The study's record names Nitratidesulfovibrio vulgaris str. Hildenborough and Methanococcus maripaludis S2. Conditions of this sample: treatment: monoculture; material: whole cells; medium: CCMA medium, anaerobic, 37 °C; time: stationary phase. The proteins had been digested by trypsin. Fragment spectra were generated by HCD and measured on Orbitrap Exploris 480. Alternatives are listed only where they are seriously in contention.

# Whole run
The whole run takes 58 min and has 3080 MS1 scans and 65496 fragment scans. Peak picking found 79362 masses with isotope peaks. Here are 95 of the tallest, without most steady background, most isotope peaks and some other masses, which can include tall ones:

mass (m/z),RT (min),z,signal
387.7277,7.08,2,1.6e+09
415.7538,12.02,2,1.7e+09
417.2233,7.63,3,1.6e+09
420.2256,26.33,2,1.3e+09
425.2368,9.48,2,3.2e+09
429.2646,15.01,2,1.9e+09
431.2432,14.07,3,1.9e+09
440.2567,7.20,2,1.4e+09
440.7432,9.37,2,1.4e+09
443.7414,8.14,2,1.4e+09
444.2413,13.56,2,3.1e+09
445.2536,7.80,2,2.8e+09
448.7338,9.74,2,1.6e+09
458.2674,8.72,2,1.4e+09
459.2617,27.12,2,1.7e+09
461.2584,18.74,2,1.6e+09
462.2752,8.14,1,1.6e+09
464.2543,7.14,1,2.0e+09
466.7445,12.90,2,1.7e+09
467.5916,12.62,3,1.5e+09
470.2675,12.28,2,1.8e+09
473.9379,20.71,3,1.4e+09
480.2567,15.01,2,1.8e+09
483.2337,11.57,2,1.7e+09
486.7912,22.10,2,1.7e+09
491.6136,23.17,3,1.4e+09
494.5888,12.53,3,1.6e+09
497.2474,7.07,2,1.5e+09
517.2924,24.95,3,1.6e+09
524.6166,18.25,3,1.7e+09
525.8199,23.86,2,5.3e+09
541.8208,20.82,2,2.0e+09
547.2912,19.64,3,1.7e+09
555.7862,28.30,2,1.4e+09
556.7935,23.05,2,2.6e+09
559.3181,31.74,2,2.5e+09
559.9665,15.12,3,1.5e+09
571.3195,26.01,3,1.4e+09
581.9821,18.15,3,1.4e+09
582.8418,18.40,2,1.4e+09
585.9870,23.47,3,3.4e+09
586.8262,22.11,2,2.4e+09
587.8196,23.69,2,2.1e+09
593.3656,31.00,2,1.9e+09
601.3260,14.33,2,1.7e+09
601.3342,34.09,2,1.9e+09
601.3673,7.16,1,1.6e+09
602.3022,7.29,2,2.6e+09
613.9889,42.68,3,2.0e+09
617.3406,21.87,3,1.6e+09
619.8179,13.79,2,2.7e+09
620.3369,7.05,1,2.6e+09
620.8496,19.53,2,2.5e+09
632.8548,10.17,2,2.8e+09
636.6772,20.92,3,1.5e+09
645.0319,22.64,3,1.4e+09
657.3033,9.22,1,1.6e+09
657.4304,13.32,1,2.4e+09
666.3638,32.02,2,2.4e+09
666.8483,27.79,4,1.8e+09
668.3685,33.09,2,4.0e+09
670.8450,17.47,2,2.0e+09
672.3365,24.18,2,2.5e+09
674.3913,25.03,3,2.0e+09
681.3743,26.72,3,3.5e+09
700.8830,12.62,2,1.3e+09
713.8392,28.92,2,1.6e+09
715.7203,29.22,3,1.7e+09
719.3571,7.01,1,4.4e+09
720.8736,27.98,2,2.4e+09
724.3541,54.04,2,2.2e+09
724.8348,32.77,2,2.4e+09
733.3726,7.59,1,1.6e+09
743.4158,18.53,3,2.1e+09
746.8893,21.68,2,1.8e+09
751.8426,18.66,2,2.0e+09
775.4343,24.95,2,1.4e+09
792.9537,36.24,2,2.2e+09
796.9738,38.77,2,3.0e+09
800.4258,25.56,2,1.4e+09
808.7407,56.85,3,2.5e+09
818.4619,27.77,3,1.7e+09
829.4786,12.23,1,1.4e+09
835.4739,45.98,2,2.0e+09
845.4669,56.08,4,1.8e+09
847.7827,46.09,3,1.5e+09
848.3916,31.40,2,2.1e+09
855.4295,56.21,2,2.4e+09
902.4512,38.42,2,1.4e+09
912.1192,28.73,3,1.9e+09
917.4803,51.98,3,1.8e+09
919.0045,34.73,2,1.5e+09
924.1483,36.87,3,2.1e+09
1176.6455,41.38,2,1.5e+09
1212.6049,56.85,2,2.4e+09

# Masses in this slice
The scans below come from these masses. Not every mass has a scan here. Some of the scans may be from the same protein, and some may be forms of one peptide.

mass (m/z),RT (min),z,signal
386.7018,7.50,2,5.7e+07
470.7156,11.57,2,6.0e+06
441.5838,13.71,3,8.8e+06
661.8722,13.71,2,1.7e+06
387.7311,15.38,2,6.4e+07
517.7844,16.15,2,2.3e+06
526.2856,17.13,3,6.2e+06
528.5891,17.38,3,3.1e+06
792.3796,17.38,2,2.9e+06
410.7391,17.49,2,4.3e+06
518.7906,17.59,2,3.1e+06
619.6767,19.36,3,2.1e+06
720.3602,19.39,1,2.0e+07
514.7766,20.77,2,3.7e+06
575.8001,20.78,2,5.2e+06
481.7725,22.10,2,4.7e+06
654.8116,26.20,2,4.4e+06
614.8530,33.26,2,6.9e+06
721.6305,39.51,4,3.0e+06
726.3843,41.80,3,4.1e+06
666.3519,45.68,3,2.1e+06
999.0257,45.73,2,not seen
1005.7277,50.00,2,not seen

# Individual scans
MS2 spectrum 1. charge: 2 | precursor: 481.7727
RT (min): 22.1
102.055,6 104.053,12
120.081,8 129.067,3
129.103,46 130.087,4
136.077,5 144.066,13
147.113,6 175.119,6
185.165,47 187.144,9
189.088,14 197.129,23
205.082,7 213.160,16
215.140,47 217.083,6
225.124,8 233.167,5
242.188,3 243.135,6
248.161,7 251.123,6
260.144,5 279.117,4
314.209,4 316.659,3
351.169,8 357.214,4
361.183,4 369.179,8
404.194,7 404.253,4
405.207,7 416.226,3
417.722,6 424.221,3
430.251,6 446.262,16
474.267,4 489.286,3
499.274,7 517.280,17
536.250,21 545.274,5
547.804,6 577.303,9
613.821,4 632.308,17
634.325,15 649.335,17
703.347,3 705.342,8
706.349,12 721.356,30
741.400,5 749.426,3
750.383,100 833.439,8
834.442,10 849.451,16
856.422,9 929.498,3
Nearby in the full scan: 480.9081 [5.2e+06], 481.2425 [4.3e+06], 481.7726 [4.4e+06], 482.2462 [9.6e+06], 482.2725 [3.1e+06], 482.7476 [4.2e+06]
Labelled peaks: 175.12 is y1 +R; 405.21 is y3 +TE; 536.25 is y4 +M; 649.34 is y5 +L; 750.38 is y6 +T; 849.45 is y7 +V; 213.16 is b2 +IV; 314.21 is b3 +T; 632.31 is y5-NH3; 316.66 is y5-NH3 2+; 416.23 is y7-H2O 2+; 185.17 is a2; 102.06 is imm. E; 104.05 is imm. M
Interpretation: IVTLMTER (0.95)
Protein: Type II secretion system protein GspF domain-containing protein (MMP0038, Q6M179)

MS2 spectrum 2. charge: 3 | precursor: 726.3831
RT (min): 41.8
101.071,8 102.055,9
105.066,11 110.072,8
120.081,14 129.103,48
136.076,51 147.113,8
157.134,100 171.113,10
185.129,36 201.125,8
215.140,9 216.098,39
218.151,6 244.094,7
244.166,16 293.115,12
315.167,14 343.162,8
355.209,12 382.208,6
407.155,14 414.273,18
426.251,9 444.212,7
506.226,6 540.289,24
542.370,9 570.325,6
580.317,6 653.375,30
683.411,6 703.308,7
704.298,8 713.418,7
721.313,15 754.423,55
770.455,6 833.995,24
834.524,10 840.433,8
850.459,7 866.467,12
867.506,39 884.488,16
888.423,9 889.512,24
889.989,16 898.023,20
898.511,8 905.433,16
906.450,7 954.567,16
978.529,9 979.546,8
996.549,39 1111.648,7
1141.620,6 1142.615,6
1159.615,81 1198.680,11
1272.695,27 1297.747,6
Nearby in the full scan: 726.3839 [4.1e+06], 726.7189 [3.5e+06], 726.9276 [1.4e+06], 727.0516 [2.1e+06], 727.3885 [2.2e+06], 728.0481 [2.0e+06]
Labelled peaks: 147.11 is y1 +K; 218.15 is y2 +A; 355.21 is y3 +H; 426.25 is y4 +A; 540.29 is y5 +N; 653.38 is y6 +I; 754.42 is y7 +T; 867.51 is y8 +L; 996.55 is y9 +E; 1159.62 is y10 +Y; 580.32 is y10 2+; 1272.70 is y11 +I; 185.13 is b2 +AI; 905.43 is b8; 129.10 is y1-H2O; 201.13 is y2-NH3; 978.53 is y9-H2O; 1141.62 is y10-H2O; 382.21 is b4-H2O; 888.42 is b8-NH3; 157.13 is a2; 244.17 is a3; 215.14 is internal-LT; 216.10 is internal-SQ; 244.09 is internal-EN; 293.12 is internal-YE; 315.17 is internal-SQV; 343.16 is internal-VEN; 407.16 is internal-ENY; 444.21 is internal-SQVE; 506.23 is internal-VENY; 101.07 is imm. Q; 102.06 is imm. E; 110.07 is imm. H; 136.08 is imm. Y; 1142.62 is y10-H2O isotope
Interpretation: AISQVENYIYELTINAHAK (0.99)
Protein: Shedu protein SduA C-terminal domain-containing protein (MMP0754, Q6LZ75)

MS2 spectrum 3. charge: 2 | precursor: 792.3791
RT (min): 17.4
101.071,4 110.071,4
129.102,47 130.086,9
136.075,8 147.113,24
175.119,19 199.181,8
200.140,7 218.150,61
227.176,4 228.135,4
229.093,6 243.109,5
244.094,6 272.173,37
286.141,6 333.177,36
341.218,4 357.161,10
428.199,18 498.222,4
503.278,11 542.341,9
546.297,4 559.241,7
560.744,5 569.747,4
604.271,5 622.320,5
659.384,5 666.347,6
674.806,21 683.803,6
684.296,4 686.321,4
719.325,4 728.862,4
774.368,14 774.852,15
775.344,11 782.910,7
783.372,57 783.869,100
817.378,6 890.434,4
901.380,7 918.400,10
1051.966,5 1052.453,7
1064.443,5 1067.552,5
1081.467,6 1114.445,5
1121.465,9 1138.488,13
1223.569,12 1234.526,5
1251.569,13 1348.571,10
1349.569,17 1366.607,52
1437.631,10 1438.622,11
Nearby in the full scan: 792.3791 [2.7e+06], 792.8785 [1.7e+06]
Labelled peaks: 147.11 is y1 +K; 218.15 is y2 +A; 333.18 is y3 +D; 503.28 is y5 +GI; 666.35 is y6 +Y; 243.11 is b2 +QN; 918.40 is b7; 1081.47 is b8 +Y; 1138.49 is b9 +G; 569.75 is b9 2+; 1251.57 is b10 +I; 1366.61 is b11 +D; 683.80 is b11 2+; 1437.63 is b12 +A; 719.33 is b12 2+; 129.10 is y1-H2O; 130.09 is y1-NH3; 200.14 is y2-H2O; 901.38 is b7-NH3; 1064.44 is b8-NH3; 1121.47 is b9-NH3; 560.74 is b9-H2O 2+; 1234.53 is b10-NH3; 1348.57 is b11-H2O; 1349.57 is b11-NH3; 674.81 is b11-H2O 2+; 101.07 is a1; 783.37 is p-H2O 2+; 783.87 is p-NH3 2+; 244.09 is internal-NE; 286.14 is internal-GID; 136.08 is imm. Y
Interpretation: QNEFRNEYGIDAK (0.99)
Protein: Shedu protein SduA C-terminal domain-containing protein (MMP0754, Q6LZ75)

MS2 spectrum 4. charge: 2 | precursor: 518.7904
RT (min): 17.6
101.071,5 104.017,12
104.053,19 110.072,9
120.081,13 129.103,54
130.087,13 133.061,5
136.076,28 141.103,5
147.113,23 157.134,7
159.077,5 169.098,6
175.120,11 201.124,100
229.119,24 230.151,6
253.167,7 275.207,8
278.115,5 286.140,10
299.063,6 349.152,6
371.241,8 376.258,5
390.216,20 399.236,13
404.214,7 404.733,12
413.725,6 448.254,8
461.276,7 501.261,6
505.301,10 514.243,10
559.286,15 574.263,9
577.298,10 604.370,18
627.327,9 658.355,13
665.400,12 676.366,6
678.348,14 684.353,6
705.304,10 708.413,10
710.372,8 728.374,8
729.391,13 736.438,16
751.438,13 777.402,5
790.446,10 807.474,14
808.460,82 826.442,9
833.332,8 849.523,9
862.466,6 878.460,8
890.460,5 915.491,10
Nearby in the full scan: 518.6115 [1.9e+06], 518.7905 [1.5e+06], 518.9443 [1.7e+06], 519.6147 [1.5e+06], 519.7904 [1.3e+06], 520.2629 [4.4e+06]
Labelled peaks: 147.11 is y1 +K; 275.21 is y2 +K; 376.26 is y3 +T; 505.30 is y4 +E; 604.37 is y5 +V; 751.44 is y6 +F; 808.46 is y7 +G; 404.73 is y7 2+; 461.28 is y8 2+ +L; 229.12 is b2 +DL; 286.14 is b3 +G; 890.46 is b8; 129.10 is y1-H2O; 130.09 is y1-NH3; 790.45 is y7-H2O; 201.12 is a2; 862.47 is a8; 230.15 is internal-TK; 120.08 is imm. F
Interpretation: DLGFVETKK (0.99)
Protein: Conserved hypothetical archaeal protein (MMP1065, Q6LYC6)

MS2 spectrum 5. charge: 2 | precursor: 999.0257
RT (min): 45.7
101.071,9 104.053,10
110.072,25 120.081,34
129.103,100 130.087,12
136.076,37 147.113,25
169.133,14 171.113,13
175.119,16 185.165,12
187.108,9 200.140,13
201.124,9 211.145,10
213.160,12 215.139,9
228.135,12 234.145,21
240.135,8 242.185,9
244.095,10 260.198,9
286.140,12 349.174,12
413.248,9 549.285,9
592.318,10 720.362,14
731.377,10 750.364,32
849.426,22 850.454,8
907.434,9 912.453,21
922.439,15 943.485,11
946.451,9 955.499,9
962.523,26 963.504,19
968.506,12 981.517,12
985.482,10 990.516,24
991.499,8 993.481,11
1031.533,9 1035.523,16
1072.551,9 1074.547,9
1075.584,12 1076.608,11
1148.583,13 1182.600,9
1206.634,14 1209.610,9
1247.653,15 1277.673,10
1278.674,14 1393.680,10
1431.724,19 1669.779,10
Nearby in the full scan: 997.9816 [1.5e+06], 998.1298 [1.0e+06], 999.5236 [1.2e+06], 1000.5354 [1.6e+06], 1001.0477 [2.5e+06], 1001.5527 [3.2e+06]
Labelled peaks: 147.11 is y1 +K; 234.15 is y2 +S; 349.17 is y3 +D; 549.29 is y5 +SL; 750.36 is y7 +SN; 849.43 is y8 +V; 962.52 is y9 +L; 1075.58 is y10 +I; 1206.63 is y11 +M; 1277.67 is y12 +A; 242.19 is b2 +KL; 720.36 is b6; 922.44 is b8 +AM; 1035.52 is b9 +I; 1148.58 is b10 +L; 1247.65 is b11 +V; 129.10 is y1-H2O; 130.09 is y1-NH3; 1431.72 is b13-NH3; 990.52 is p-NH3 2+; 104.05 is imm. M; 120.08 is imm. F; 1278.67 is y12 isotope
Interpretation: KLSFEDAMILVSNSLDSK (0.99)
Protein: Type II secretion system protein GspF domain-containing protein (MMP0038, Q6M179)

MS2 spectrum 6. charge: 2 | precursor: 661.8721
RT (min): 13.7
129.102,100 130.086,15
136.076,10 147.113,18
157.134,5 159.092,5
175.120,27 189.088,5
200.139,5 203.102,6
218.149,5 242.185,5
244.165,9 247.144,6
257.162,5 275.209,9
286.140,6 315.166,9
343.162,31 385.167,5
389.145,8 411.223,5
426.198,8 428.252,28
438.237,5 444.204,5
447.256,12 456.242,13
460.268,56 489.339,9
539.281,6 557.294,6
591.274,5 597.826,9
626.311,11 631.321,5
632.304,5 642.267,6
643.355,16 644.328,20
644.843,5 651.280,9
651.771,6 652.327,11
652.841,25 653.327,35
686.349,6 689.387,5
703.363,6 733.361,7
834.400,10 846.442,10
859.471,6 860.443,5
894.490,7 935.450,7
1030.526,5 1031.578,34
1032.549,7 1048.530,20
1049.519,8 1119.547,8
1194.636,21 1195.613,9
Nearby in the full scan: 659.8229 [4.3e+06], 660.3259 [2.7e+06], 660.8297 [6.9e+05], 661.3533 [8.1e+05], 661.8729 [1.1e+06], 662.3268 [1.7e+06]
Labelled peaks: 147.11 is y1 +K; 275.21 is y2 +K; 489.34 is y4 +TL; 1031.58 is y10; 1194.64 is y11 +Y; 597.83 is y11 2+; 834.40 is b8; 935.45 is b9 +T; 1048.53 is b10 +L; 129.10 is y1-H2O; 130.09 is y1-NH3; 1030.53 is b10-H2O; 136.08 is imm. Y
Interpretation: KYGGELADTLKK (0.99)
Protein: Type II secretion system protein GspF domain-containing protein (MMP0038, Q6M179)

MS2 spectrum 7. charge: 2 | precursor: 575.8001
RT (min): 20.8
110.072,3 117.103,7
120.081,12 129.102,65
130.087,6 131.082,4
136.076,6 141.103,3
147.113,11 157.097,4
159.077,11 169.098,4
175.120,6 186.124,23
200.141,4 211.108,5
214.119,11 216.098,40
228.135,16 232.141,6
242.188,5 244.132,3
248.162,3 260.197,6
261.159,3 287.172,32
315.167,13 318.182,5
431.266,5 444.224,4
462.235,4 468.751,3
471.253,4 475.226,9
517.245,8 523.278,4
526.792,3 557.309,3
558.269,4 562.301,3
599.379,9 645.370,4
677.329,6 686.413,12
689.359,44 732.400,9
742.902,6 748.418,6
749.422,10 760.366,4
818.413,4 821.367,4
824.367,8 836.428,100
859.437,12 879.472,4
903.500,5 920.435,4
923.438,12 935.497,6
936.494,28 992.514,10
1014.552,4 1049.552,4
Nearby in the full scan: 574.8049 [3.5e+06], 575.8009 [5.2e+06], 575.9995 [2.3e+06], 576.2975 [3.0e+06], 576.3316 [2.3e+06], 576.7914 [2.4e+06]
Labelled peaks: 175.12 is y1 +R; 232.14 is y2 +G; 475.23 is y4 +NE; 689.36 is y6 +LT; 836.43 is y7 +F; 935.50 is y8 +V; 992.51 is y9 +G; 159.08 is b2 +TG; 216.10 is b3 +G; 315.17 is b4 +V; 462.24 is b5 +F; 558.27 is y5-H2O; 818.41 is y7-H2O; 444.22 is b5-H2O; 557.31 is b6-H2O; 131.08 is a2; 287.17 is a4; 129.10 is internal-GV-CO; 157.10 is internal-GV; 214.12 is internal-GGV; 261.16 is internal-FL; 120.08 is imm. F
Interpretation: TGGVFLTNEGR (0.99)
Protein: Conserved hypothetical archaeal protein (MMP1065, Q6LYC6)
Looks chimeric with: VQVM[+15.9949]DMLGNK (2+, m/z 575.78): 147.11 is y1; 228.14 is b2; 562.30 is y5; 677.33 is y6; 824.37 is y7; 923.44 is y8

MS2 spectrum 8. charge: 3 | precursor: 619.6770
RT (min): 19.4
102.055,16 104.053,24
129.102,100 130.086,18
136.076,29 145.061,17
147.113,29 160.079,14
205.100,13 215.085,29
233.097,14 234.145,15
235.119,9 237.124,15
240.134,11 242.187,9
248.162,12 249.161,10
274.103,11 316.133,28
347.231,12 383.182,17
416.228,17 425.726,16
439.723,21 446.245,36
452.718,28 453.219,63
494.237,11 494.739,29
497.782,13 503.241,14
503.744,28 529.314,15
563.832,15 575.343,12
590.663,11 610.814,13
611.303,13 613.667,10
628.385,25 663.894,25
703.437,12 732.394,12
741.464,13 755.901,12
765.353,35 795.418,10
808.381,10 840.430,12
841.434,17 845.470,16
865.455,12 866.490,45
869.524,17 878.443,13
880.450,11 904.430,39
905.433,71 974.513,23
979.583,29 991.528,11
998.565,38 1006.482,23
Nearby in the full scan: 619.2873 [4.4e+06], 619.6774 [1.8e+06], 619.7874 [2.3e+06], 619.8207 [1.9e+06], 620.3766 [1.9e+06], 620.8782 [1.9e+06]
Labelled peaks: 147.11 is y1 +K; 234.15 is y2 +S; 347.23 is y3 +I; 575.34 is y5 +LD; 703.44 is y6 +K; 866.49 is y7 +Y; 979.58 is y8 +I; 663.89 is y11 2+ +PHI; 590.66 is y15 3+; 145.06 is b2 +SG; 274.10 is b3 +E; 765.35 is b7; 383.18 is b7 2+; 878.44 is b8 +I; 439.72 is b8 2+; 991.53 is b9 +I; 755.90 is b13 2+; 129.10 is y1-H2O; 130.09 is y1-NH3; 613.67 is p-H2O 3+; 102.06 is imm. E; 136.08 is imm. Y
Interpretation: SGEEKPHIIYKLDISK (0.99)
Protein: Shedu protein SduA C-terminal domain-containing protein (MMP0754, Q6LZ75)
Looks chimeric with: LKEQIVLPSGR (2+, m/z 620.38): 242.19 is b2; 416.23 is y4; 529.31 is y5; 741.46 is y7; 869.52 is y8; 998.57 is y9

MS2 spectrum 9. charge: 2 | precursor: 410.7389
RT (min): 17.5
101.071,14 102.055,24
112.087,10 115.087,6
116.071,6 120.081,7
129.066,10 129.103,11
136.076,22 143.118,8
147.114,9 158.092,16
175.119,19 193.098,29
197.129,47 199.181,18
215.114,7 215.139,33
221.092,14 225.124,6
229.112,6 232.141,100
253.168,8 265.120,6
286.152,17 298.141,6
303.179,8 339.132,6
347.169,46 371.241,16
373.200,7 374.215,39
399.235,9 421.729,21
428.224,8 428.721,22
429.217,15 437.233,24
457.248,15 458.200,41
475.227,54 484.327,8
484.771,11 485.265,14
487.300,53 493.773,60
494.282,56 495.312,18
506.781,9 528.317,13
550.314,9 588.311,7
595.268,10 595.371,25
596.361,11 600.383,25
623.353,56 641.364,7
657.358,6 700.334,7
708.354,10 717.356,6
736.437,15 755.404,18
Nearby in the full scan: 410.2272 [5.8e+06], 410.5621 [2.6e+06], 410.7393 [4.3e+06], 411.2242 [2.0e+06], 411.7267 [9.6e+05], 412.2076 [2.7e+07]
Labelled peaks: 175.12 is y1 +R; 303.18 is y3 +GA; 374.22 is y4 +A; 487.30 is y5 +I; 600.38 is y6 +I; 221.09 is b2 +GY; 158.09 is y1-NH3; 286.15 is y3-NH3; 193.10 is a2; 112.09 is imm. R-NH3; 136.08 is imm. Y
Interpretation: GYIIAGAR (0.98)
Protein: Shedu protein SduA C-terminal domain-containing protein (MMP0754, Q6LZ75)
Looks chimeric with: EILREIQDGR (3+, m/z 410.23): 232.14 is y2; 347.17 is y3; 475.23 is y4; 588.31 is y5; 641.36 is b5; 717.36 is y6

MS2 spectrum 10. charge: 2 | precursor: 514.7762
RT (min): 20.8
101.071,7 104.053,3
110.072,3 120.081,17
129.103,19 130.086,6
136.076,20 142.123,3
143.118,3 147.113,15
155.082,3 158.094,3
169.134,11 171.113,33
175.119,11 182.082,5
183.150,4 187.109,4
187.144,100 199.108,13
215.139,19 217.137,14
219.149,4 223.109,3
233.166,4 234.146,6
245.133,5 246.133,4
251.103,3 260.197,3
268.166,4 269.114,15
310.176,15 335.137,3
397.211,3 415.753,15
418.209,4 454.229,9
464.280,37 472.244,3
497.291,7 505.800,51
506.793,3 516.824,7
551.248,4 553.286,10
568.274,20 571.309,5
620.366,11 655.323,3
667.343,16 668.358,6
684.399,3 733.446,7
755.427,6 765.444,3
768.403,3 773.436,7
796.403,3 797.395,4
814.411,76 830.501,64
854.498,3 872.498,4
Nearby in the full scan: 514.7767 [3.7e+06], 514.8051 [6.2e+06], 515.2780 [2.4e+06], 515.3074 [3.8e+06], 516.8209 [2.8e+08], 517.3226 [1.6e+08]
Labelled peaks: 147.11 is y1 +K; 234.15 is y2 +S; 397.21 is y3 +Y; 454.23 is y4 +G; 568.27 is y5 +N; 667.34 is y6 +V; 814.41 is y7 +F; 215.14 is b2 +TI; 129.10 is y1-H2O; 130.09 is y1-NH3; 551.25 is y5-NH3; 796.40 is y7-H2O; 187.14 is a2; 223.11 is internal-YS-CO; 251.10 is internal-YS; 335.14 is internal-NGY; 418.21 is internal-FVNG; 120.08 is imm. F; 136.08 is imm. Y
Interpretation: TIFVNGYSK (0.99)
Protein: Shedu protein SduA C-terminal domain-containing protein (MMP0754, Q6LZ75)

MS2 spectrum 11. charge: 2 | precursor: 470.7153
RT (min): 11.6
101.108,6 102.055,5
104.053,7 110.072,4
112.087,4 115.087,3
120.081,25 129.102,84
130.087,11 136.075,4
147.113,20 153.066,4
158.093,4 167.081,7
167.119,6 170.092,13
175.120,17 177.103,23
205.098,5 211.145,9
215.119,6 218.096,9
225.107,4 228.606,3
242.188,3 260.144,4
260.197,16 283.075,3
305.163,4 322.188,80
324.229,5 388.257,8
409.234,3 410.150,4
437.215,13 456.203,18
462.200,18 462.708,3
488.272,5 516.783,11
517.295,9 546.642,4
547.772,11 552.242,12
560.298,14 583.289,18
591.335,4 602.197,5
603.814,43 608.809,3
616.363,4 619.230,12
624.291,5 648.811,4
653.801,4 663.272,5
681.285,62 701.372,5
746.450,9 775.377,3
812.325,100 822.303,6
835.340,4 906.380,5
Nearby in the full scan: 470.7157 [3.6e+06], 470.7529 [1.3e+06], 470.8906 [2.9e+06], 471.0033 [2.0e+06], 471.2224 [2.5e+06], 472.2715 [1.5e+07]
Labelled peaks: 175.12 is y1 +R; 322.19 is y2 +F; 437.22 is y3 +D; 552.24 is y4 +D; 681.29 is y5 +E; 812.33 is y6 +M; 260.14 is b2 +KM; 158.09 is y1-NH3; 305.16 is y2-NH3; 663.27 is y5-H2O; 101.11 is a1; 462.20 is p-NH3 2+; 102.06 is imm. E; 104.05 is imm. M; 112.09 is imm. R-NH3; 120.08 is imm. F
Interpretation: KMEDDFR (0.99)
Protein: Shedu protein SduA C-terminal domain-containing protein (MMP0754, Q6LZ75)

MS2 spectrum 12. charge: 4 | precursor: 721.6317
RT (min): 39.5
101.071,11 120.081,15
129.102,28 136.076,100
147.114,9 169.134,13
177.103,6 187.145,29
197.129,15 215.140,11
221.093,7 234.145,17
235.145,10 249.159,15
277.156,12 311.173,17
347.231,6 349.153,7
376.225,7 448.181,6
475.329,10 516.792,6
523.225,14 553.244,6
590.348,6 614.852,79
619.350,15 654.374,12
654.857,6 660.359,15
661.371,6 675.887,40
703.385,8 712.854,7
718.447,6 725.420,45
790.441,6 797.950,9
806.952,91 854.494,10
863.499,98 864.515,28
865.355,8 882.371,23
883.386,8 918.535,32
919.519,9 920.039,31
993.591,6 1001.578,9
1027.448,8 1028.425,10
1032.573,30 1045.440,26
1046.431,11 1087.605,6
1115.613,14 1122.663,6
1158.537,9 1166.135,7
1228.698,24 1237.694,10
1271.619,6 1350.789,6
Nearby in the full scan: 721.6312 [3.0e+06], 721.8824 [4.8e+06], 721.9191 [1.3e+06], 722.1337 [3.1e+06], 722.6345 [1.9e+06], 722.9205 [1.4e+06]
Labelled peaks: 147.11 is y1 +K; 234.15 is y2 +S; 347.23 is y3 +I; 475.33 is y4 +K; 590.35 is y5 +D; 718.45 is y6 +K; 1122.66 is y9 +EKF; 1237.69 is y10 +D; 619.35 is y10 2+; 1350.79 is y11 +L; 675.89 is y11 2+; 725.42 is y12 2+ +V; 806.95 is y13 2+ +Y; 863.50 is y14 2+ +L; 920.04 is y15 2+ +L; 1001.58 is y16 2+ +Y; 1115.61 is y19 2+ +GGN; 1166.14 is y20 2+ +T; 221.09 is b2 +YG; 349.15 is b3 +Q; 553.24 is b5 +GF; 882.37 is b9; 1045.44 is b10 +Y; 1158.54 is b11 +L; 1271.62 is b12 +L; 129.10 is y1-H2O; 797.95 is y13-H2O 2+; 854.49 is y14-H2O 2+; 865.36 is b9-NH3; 1028.43 is b10-NH3; 249.16 is internal-YL-CO; 277.16 is internal-YL; 376.23 is internal-LYV; 101.07 is imm. Q; 120.08 is imm. F; 136.08 is imm. Y
Interpretation: YGQGFTGGNYLLYVLDEKFKDKISK (0.99)
Protein: Shedu protein SduA C-terminal domain-containing protein (MMP0754, Q6LZ75)

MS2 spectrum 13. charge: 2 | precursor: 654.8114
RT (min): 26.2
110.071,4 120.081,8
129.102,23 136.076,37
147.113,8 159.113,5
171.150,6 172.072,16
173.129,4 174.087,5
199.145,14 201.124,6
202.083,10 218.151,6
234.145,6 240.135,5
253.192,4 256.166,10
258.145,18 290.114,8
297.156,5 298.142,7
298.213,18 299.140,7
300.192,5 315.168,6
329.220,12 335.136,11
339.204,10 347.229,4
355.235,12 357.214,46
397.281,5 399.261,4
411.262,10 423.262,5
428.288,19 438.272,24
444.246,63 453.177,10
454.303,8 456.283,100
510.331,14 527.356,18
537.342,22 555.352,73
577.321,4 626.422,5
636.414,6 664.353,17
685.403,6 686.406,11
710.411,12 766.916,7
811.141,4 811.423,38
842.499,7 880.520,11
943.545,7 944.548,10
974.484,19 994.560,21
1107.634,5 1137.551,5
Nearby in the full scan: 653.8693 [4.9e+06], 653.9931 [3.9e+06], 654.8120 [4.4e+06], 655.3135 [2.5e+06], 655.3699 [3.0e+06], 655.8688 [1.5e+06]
Labelled peaks: 147.11 is y1 +K; 234.15 is y2 +S; 347.23 is y3 +I; 577.32 is y5 +TE; 664.35 is y6 +S; 811.42 is y7 +F; 974.48 is y8 +Y; 1137.55 is y9 +Y; 172.07 is b2 +GN; 335.14 is b3 +Y; 129.10 is y1-H2O; 329.22 is y3-H2O; 120.08 is imm. F; 136.08 is imm. Y
Interpretation: GNYYFSTEISK (0.99)
Protein: Shedu protein SduA C-terminal domain-containing protein (MMP0754, Q6LZ75)
Looks chimeric with: NSINGISTVYIK (2+, m/z 654.87): 202.08 is b2; 315.17 is b3; 423.26 is y3; 710.41 is y6; 880.52 is y8; 994.56 is y9

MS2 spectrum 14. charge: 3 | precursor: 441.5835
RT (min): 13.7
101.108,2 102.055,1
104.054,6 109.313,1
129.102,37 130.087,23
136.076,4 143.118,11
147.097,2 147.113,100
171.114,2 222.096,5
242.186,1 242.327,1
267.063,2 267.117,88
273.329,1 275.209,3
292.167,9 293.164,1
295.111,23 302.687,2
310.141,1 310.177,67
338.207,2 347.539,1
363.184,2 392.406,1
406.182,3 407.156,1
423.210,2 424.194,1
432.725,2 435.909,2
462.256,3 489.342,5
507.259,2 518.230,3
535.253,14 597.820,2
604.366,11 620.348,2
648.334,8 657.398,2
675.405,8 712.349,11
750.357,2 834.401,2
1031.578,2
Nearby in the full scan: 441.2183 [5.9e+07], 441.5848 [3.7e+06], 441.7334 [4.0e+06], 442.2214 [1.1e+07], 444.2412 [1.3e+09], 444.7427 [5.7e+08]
Same neutral mass as scan 6, at another charge and at about the same time. The peaks in common include that scan's b8, y1, y2, y4, y10 and y11 2+.
Labelled peaks: 147.11 is y1 +K; 275.21 is y2 +K; 489.34 is y4 +TL; 604.37 is y5 +D; 302.69 is y5 2+; 675.41 is y6 +A; 338.21 is y6 2+; 1031.58 is y10; 597.82 is y11 2+ +Y; 292.17 is b2 +KY; 535.25 is b5 +GGE; 648.33 is b6 +L; 834.40 is b8 +AD; 129.10 is y1-H2O; 130.09 is y1-NH3; 657.40 is y6-H2O; 518.23 is b5-NH3; 101.11 is a1; 507.26 is a5; 435.91 is p-NH3 3+; 242.19 is internal-LK; 407.16 is internal-YGGE; 102.06 is imm. E; 136.08 is imm. Y
Interpretation: KYGGELADTLKK (0.99)
Protein: Type II secretion system protein GspF domain-containing protein (MMP0038, Q6M179)

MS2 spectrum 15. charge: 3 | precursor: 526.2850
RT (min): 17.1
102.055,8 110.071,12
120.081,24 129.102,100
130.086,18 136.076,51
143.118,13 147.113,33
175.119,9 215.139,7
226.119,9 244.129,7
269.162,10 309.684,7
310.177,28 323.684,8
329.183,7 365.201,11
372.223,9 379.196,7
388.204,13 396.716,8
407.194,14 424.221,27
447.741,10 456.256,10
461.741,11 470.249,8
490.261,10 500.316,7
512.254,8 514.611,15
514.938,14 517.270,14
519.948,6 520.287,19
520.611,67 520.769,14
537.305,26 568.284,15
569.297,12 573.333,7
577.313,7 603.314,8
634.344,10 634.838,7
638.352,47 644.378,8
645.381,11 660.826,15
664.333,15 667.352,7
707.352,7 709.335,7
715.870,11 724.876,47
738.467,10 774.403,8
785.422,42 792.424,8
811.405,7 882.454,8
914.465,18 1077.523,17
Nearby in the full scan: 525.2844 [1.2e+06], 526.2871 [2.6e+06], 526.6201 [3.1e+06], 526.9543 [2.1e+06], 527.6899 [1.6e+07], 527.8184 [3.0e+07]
Labelled peaks: 147.11 is y1 +K; 310.18 is y2 +Y; 424.22 is y3 +N; 537.31 is y4 +I; 638.35 is y5 +T; 785.42 is y6 +F; 914.47 is y7 +E; 1077.52 is y8 +Y; 603.31 is y9 2+ +K; 660.83 is y10 2+ +D; 724.88 is y11 2+ +K; 129.10 is b2 2+ +KK; 372.22 is b3 +D; 500.32 is b4 +K; 792.42 is b6 +YE; 396.72 is b6 2+; 470.25 is b7 2+ +F; 520.77 is b8 2+ +T; 577.31 is b9 2+ +I; 634.34 is b10 2+ +N; 715.87 is b11 2+ +Y; 130.09 is y1-NH3; 407.19 is y3-NH3; 645.38 is b5-H2O; 323.68 is b5-NH3 2+; 774.40 is b6-H2O; 388.20 is b6-NH3 2+; 461.74 is b7-NH3 2+; 512.25 is b8-NH3 2+; 707.35 is b11-NH3 2+; 520.29 is p-H2O 3+; 520.61 is p-NH3 3+; 215.14 is internal-TI; 244.13 is internal-KD; 329.18 is internal-TIN; 102.06 is imm. E; 120.08 is imm. F; 136.08 is imm. Y
Interpretation: KKDKYEFTINYK (0.99)
Protein: Shedu protein SduA C-terminal domain-containing protein (MMP0754, Q6LZ75)

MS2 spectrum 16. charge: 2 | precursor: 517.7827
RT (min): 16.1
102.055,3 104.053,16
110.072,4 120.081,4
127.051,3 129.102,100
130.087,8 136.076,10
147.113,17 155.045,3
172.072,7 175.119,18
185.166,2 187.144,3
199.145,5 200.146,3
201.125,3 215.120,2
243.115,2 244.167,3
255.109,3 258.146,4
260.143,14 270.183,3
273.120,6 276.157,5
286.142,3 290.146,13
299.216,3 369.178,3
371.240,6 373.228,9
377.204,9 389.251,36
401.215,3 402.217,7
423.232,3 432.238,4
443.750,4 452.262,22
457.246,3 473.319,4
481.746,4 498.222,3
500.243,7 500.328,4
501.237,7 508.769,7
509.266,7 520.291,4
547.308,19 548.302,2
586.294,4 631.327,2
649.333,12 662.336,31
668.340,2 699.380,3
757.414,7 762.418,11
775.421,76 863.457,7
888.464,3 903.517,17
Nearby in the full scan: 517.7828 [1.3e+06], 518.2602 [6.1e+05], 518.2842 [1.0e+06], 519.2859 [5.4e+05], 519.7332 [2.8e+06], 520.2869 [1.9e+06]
Labelled peaks: 147.11 is y1 +K; 276.16 is y2 +E; 377.20 is y3 +T; 547.31 is y5 +GL; 662.34 is y6 +D; 775.42 is y7 +I; 903.52 is y8 +K; 452.26 is y8 2+; 260.14 is b2 +MK; 373.23 is b3 +I; 129.10 is y1-H2O; 130.09 is y1-NH3; 258.15 is y2-H2O; 757.41 is y7-H2O; 443.75 is y8-NH3 2+; 243.12 is b2-NH3; 509.27 is p-NH3 2+; 286.14 is internal-IDG; 102.06 is imm. E; 104.05 is imm. M
Interpretation: MKIDGLTEK (0.99)
Protein: Conserved hypothetical archaeal protein (MMP1065, Q6LYC6)

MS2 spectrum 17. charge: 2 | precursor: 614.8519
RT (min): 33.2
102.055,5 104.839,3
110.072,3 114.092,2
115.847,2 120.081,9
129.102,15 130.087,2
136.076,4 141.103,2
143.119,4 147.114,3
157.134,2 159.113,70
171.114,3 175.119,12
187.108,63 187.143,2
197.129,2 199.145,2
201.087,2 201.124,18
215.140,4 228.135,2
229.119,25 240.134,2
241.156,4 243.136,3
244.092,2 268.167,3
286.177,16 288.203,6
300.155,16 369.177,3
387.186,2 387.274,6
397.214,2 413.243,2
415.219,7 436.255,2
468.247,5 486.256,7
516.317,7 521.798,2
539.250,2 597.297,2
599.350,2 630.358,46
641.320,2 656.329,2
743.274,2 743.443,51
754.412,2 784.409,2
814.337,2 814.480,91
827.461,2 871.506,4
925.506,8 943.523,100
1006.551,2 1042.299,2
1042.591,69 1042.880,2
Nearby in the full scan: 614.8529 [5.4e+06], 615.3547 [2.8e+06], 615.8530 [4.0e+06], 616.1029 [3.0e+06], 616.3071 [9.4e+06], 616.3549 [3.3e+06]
Labelled peaks: 175.12 is y1 +R; 288.20 is y2 +I; 387.27 is y3 +V; 516.32 is y4 +E; 630.36 is y5 +N; 743.44 is y6 +I; 814.48 is y7 +A; 943.52 is y8 +E; 1042.59 is y9 +V; 521.80 is y9 2+; 187.11 is b2 +SV; 286.18 is b3 +V; 415.22 is b4 +E; 486.26 is b5 +A; 925.51 is y8-H2O; 268.17 is b3-H2O; 468.25 is b5-H2O; 159.11 is a2; 199.15 is internal-VV; 201.09 is internal-EA; 201.12 is internal-VE-CO; 228.14 is internal-IN; 229.12 is internal-VE; 244.09 is internal-NE; 300.16 is internal-VEA; 413.24 is internal-VEAI; 102.06 is imm. E
Interpretation: SVVEAINEVIR (0.99)
Protein: Type II secretion system protein GspF domain-containing protein (MMP0038, Q6M179)

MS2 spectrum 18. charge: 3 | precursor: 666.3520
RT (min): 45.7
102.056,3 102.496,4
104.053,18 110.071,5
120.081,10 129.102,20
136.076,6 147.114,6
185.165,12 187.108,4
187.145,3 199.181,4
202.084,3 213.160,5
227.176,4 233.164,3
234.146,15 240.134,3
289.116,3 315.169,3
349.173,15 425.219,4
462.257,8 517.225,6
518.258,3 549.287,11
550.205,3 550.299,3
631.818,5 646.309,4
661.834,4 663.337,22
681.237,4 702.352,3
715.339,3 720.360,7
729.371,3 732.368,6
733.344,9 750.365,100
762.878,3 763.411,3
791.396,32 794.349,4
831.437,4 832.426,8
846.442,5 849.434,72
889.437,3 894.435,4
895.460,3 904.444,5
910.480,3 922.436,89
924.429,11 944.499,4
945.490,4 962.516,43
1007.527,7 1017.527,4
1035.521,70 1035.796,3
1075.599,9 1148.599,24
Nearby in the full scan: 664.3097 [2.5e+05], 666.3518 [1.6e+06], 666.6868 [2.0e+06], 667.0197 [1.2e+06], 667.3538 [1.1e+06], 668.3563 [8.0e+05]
The same neutral mass as scan 5, in a different charge state and at about the same time. Recurring here: that scan's y1, y2, y3, y5, y7, y8, y9 and y10.
Labelled peaks: 147.11 is y1 +K; 234.15 is y2 +S; 349.17 is y3 +D; 462.26 is y4 +L; 549.29 is y5 +S; 663.34 is y6 +N; 750.37 is y7 +S; 849.43 is y8 +V; 425.22 is y8 2+; 962.52 is y9 +L; 1075.60 is y10 +I; 720.36 is b6; 791.40 is b7 +A; 922.44 is b8 +M; 1035.52 is b9 +I; 1148.60 is b10 +L; 129.10 is y1-H2O; 646.31 is y6-NH3; 733.34 is y7-NH3; 944.50 is y9-H2O; 945.49 is y9-NH3; 702.35 is b6-H2O; 894.44 is a8; 1007.53 is a9; 185.17 is internal-LV-CO; 187.11 is internal-VS; 199.18 is internal-IL-CO; 202.08 is internal-SN; 213.16 is internal-LV; 227.18 is internal-IL; 289.12 is internal-SNS; 315.17 is internal-NSL; 102.06 is imm. E; 104.05 is imm. M; 120.08 is imm. F
Interpretation: KLSFEDAMILVSNSLDSK (0.99)
Protein: Type II secretion system protein GspF domain-containing protein (MMP0038, Q6M179)

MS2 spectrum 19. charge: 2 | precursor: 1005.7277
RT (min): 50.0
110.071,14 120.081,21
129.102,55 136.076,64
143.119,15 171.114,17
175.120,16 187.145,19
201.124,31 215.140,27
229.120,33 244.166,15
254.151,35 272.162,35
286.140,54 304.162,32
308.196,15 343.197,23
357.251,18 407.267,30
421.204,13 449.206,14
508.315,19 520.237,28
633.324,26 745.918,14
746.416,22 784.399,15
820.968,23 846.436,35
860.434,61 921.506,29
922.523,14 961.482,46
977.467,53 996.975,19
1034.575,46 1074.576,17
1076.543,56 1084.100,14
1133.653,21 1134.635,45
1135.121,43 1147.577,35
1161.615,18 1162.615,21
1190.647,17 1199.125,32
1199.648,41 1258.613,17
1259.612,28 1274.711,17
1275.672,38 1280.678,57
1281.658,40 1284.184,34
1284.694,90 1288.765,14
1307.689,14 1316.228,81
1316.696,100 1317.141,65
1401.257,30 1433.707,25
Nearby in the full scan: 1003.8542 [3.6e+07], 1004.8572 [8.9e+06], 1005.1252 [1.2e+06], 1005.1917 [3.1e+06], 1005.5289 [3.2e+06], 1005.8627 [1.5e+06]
Labelled peaks: none
Interpretation: no confident match

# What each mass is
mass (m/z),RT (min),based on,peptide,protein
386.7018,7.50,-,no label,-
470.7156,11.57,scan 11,KMEDDFR,Shedu protein SduA C-terminal domain-containing protein (Q6LZ75)
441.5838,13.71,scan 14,KYGGELADTLKK,Type II secretion system protein GspF domain-containing protein (Q6M179)
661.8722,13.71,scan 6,KYGGELADTLKK,Type II secretion system protein GspF domain-containing protein (Q6M179)
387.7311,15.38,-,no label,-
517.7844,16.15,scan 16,MKIDGLTEK,Conserved hypothetical archaeal protein (Q6LYC6)
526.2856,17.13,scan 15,KKDKYEFTINYK,Shedu protein SduA C-terminal domain-containing protein (Q6LZ75)
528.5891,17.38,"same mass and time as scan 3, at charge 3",QNEFRNEYGIDAK,Shedu protein SduA C-terminal domain-containing protein (Q6LZ75)
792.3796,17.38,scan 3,QNEFRNEYGIDAK,Shedu protein SduA C-terminal domain-containing protein (Q6LZ75)
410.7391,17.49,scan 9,GYIIAGAR,Shedu protein SduA C-terminal domain-containing protein (Q6LZ75)
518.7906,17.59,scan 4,DLGFVETKK,Conserved hypothetical archaeal protein (Q6LYC6)
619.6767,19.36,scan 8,SGEEKPHIIYKLDISK,Shedu protein SduA C-terminal domain-containing protein (Q6LZ75)
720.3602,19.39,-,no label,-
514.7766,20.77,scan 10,TIFVNGYSK,Shedu protein SduA C-terminal domain-containing protein (Q6LZ75)
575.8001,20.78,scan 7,TGGVFLTNEGR,Conserved hypothetical archaeal protein (Q6LYC6)
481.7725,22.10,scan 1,IVTLMTER,Type II secretion system protein GspF domain-containing protein (Q6M179)
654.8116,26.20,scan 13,GNYYFSTEISK,Shedu protein SduA C-terminal domain-containing protein (Q6LZ75)
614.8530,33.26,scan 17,SVVEAINEVIR,Type II secretion system protein GspF domain-containing protein (Q6M179)
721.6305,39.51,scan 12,YGQGFTGGNYLLYVLDEKFKDKISK,Shedu protein SduA C-terminal domain-containing protein (Q6LZ75)
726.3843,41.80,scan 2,AISQVENYIYELTINAHAK,Shedu protein SduA C-terminal domain-containing protein (Q6LZ75)
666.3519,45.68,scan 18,KLSFEDAMILVSNSLDSK,Type II secretion system protein GspF domain-containing protein (Q6M179)
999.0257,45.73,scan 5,KLSFEDAMILVSNSLDSK,Type II secretion system protein GspF domain-containing protein (Q6M179)
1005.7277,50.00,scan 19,no label,-

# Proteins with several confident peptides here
- Scans 1, 5, 6, 14, 17 and 18: 4 peptides of Type II secretion system protein GspF domain-containing protein (MMP0038, Q6M179). These scans cover residues 105-115, 128-153 and 167-178 of its 298 residues.
- Scans 2, 3, 8, 9, 10, 11, 12, 13 and 15: 9 peptides of Shedu protein SduA C-terminal domain-containing protein (MMP0754, Q6LZ75). These scans cover residues 36-51, 69-77, 85-109, 123-134, 332-374, 380-387 and 394-400 of its 435 residues.
- Scans 4, 7 and 16: 3 peptides of Conserved hypothetical archaeal protein (MMP1065, Q6LYC6). These scans cover residues 1-9, 43-51 and 54-64 of its 144 residues.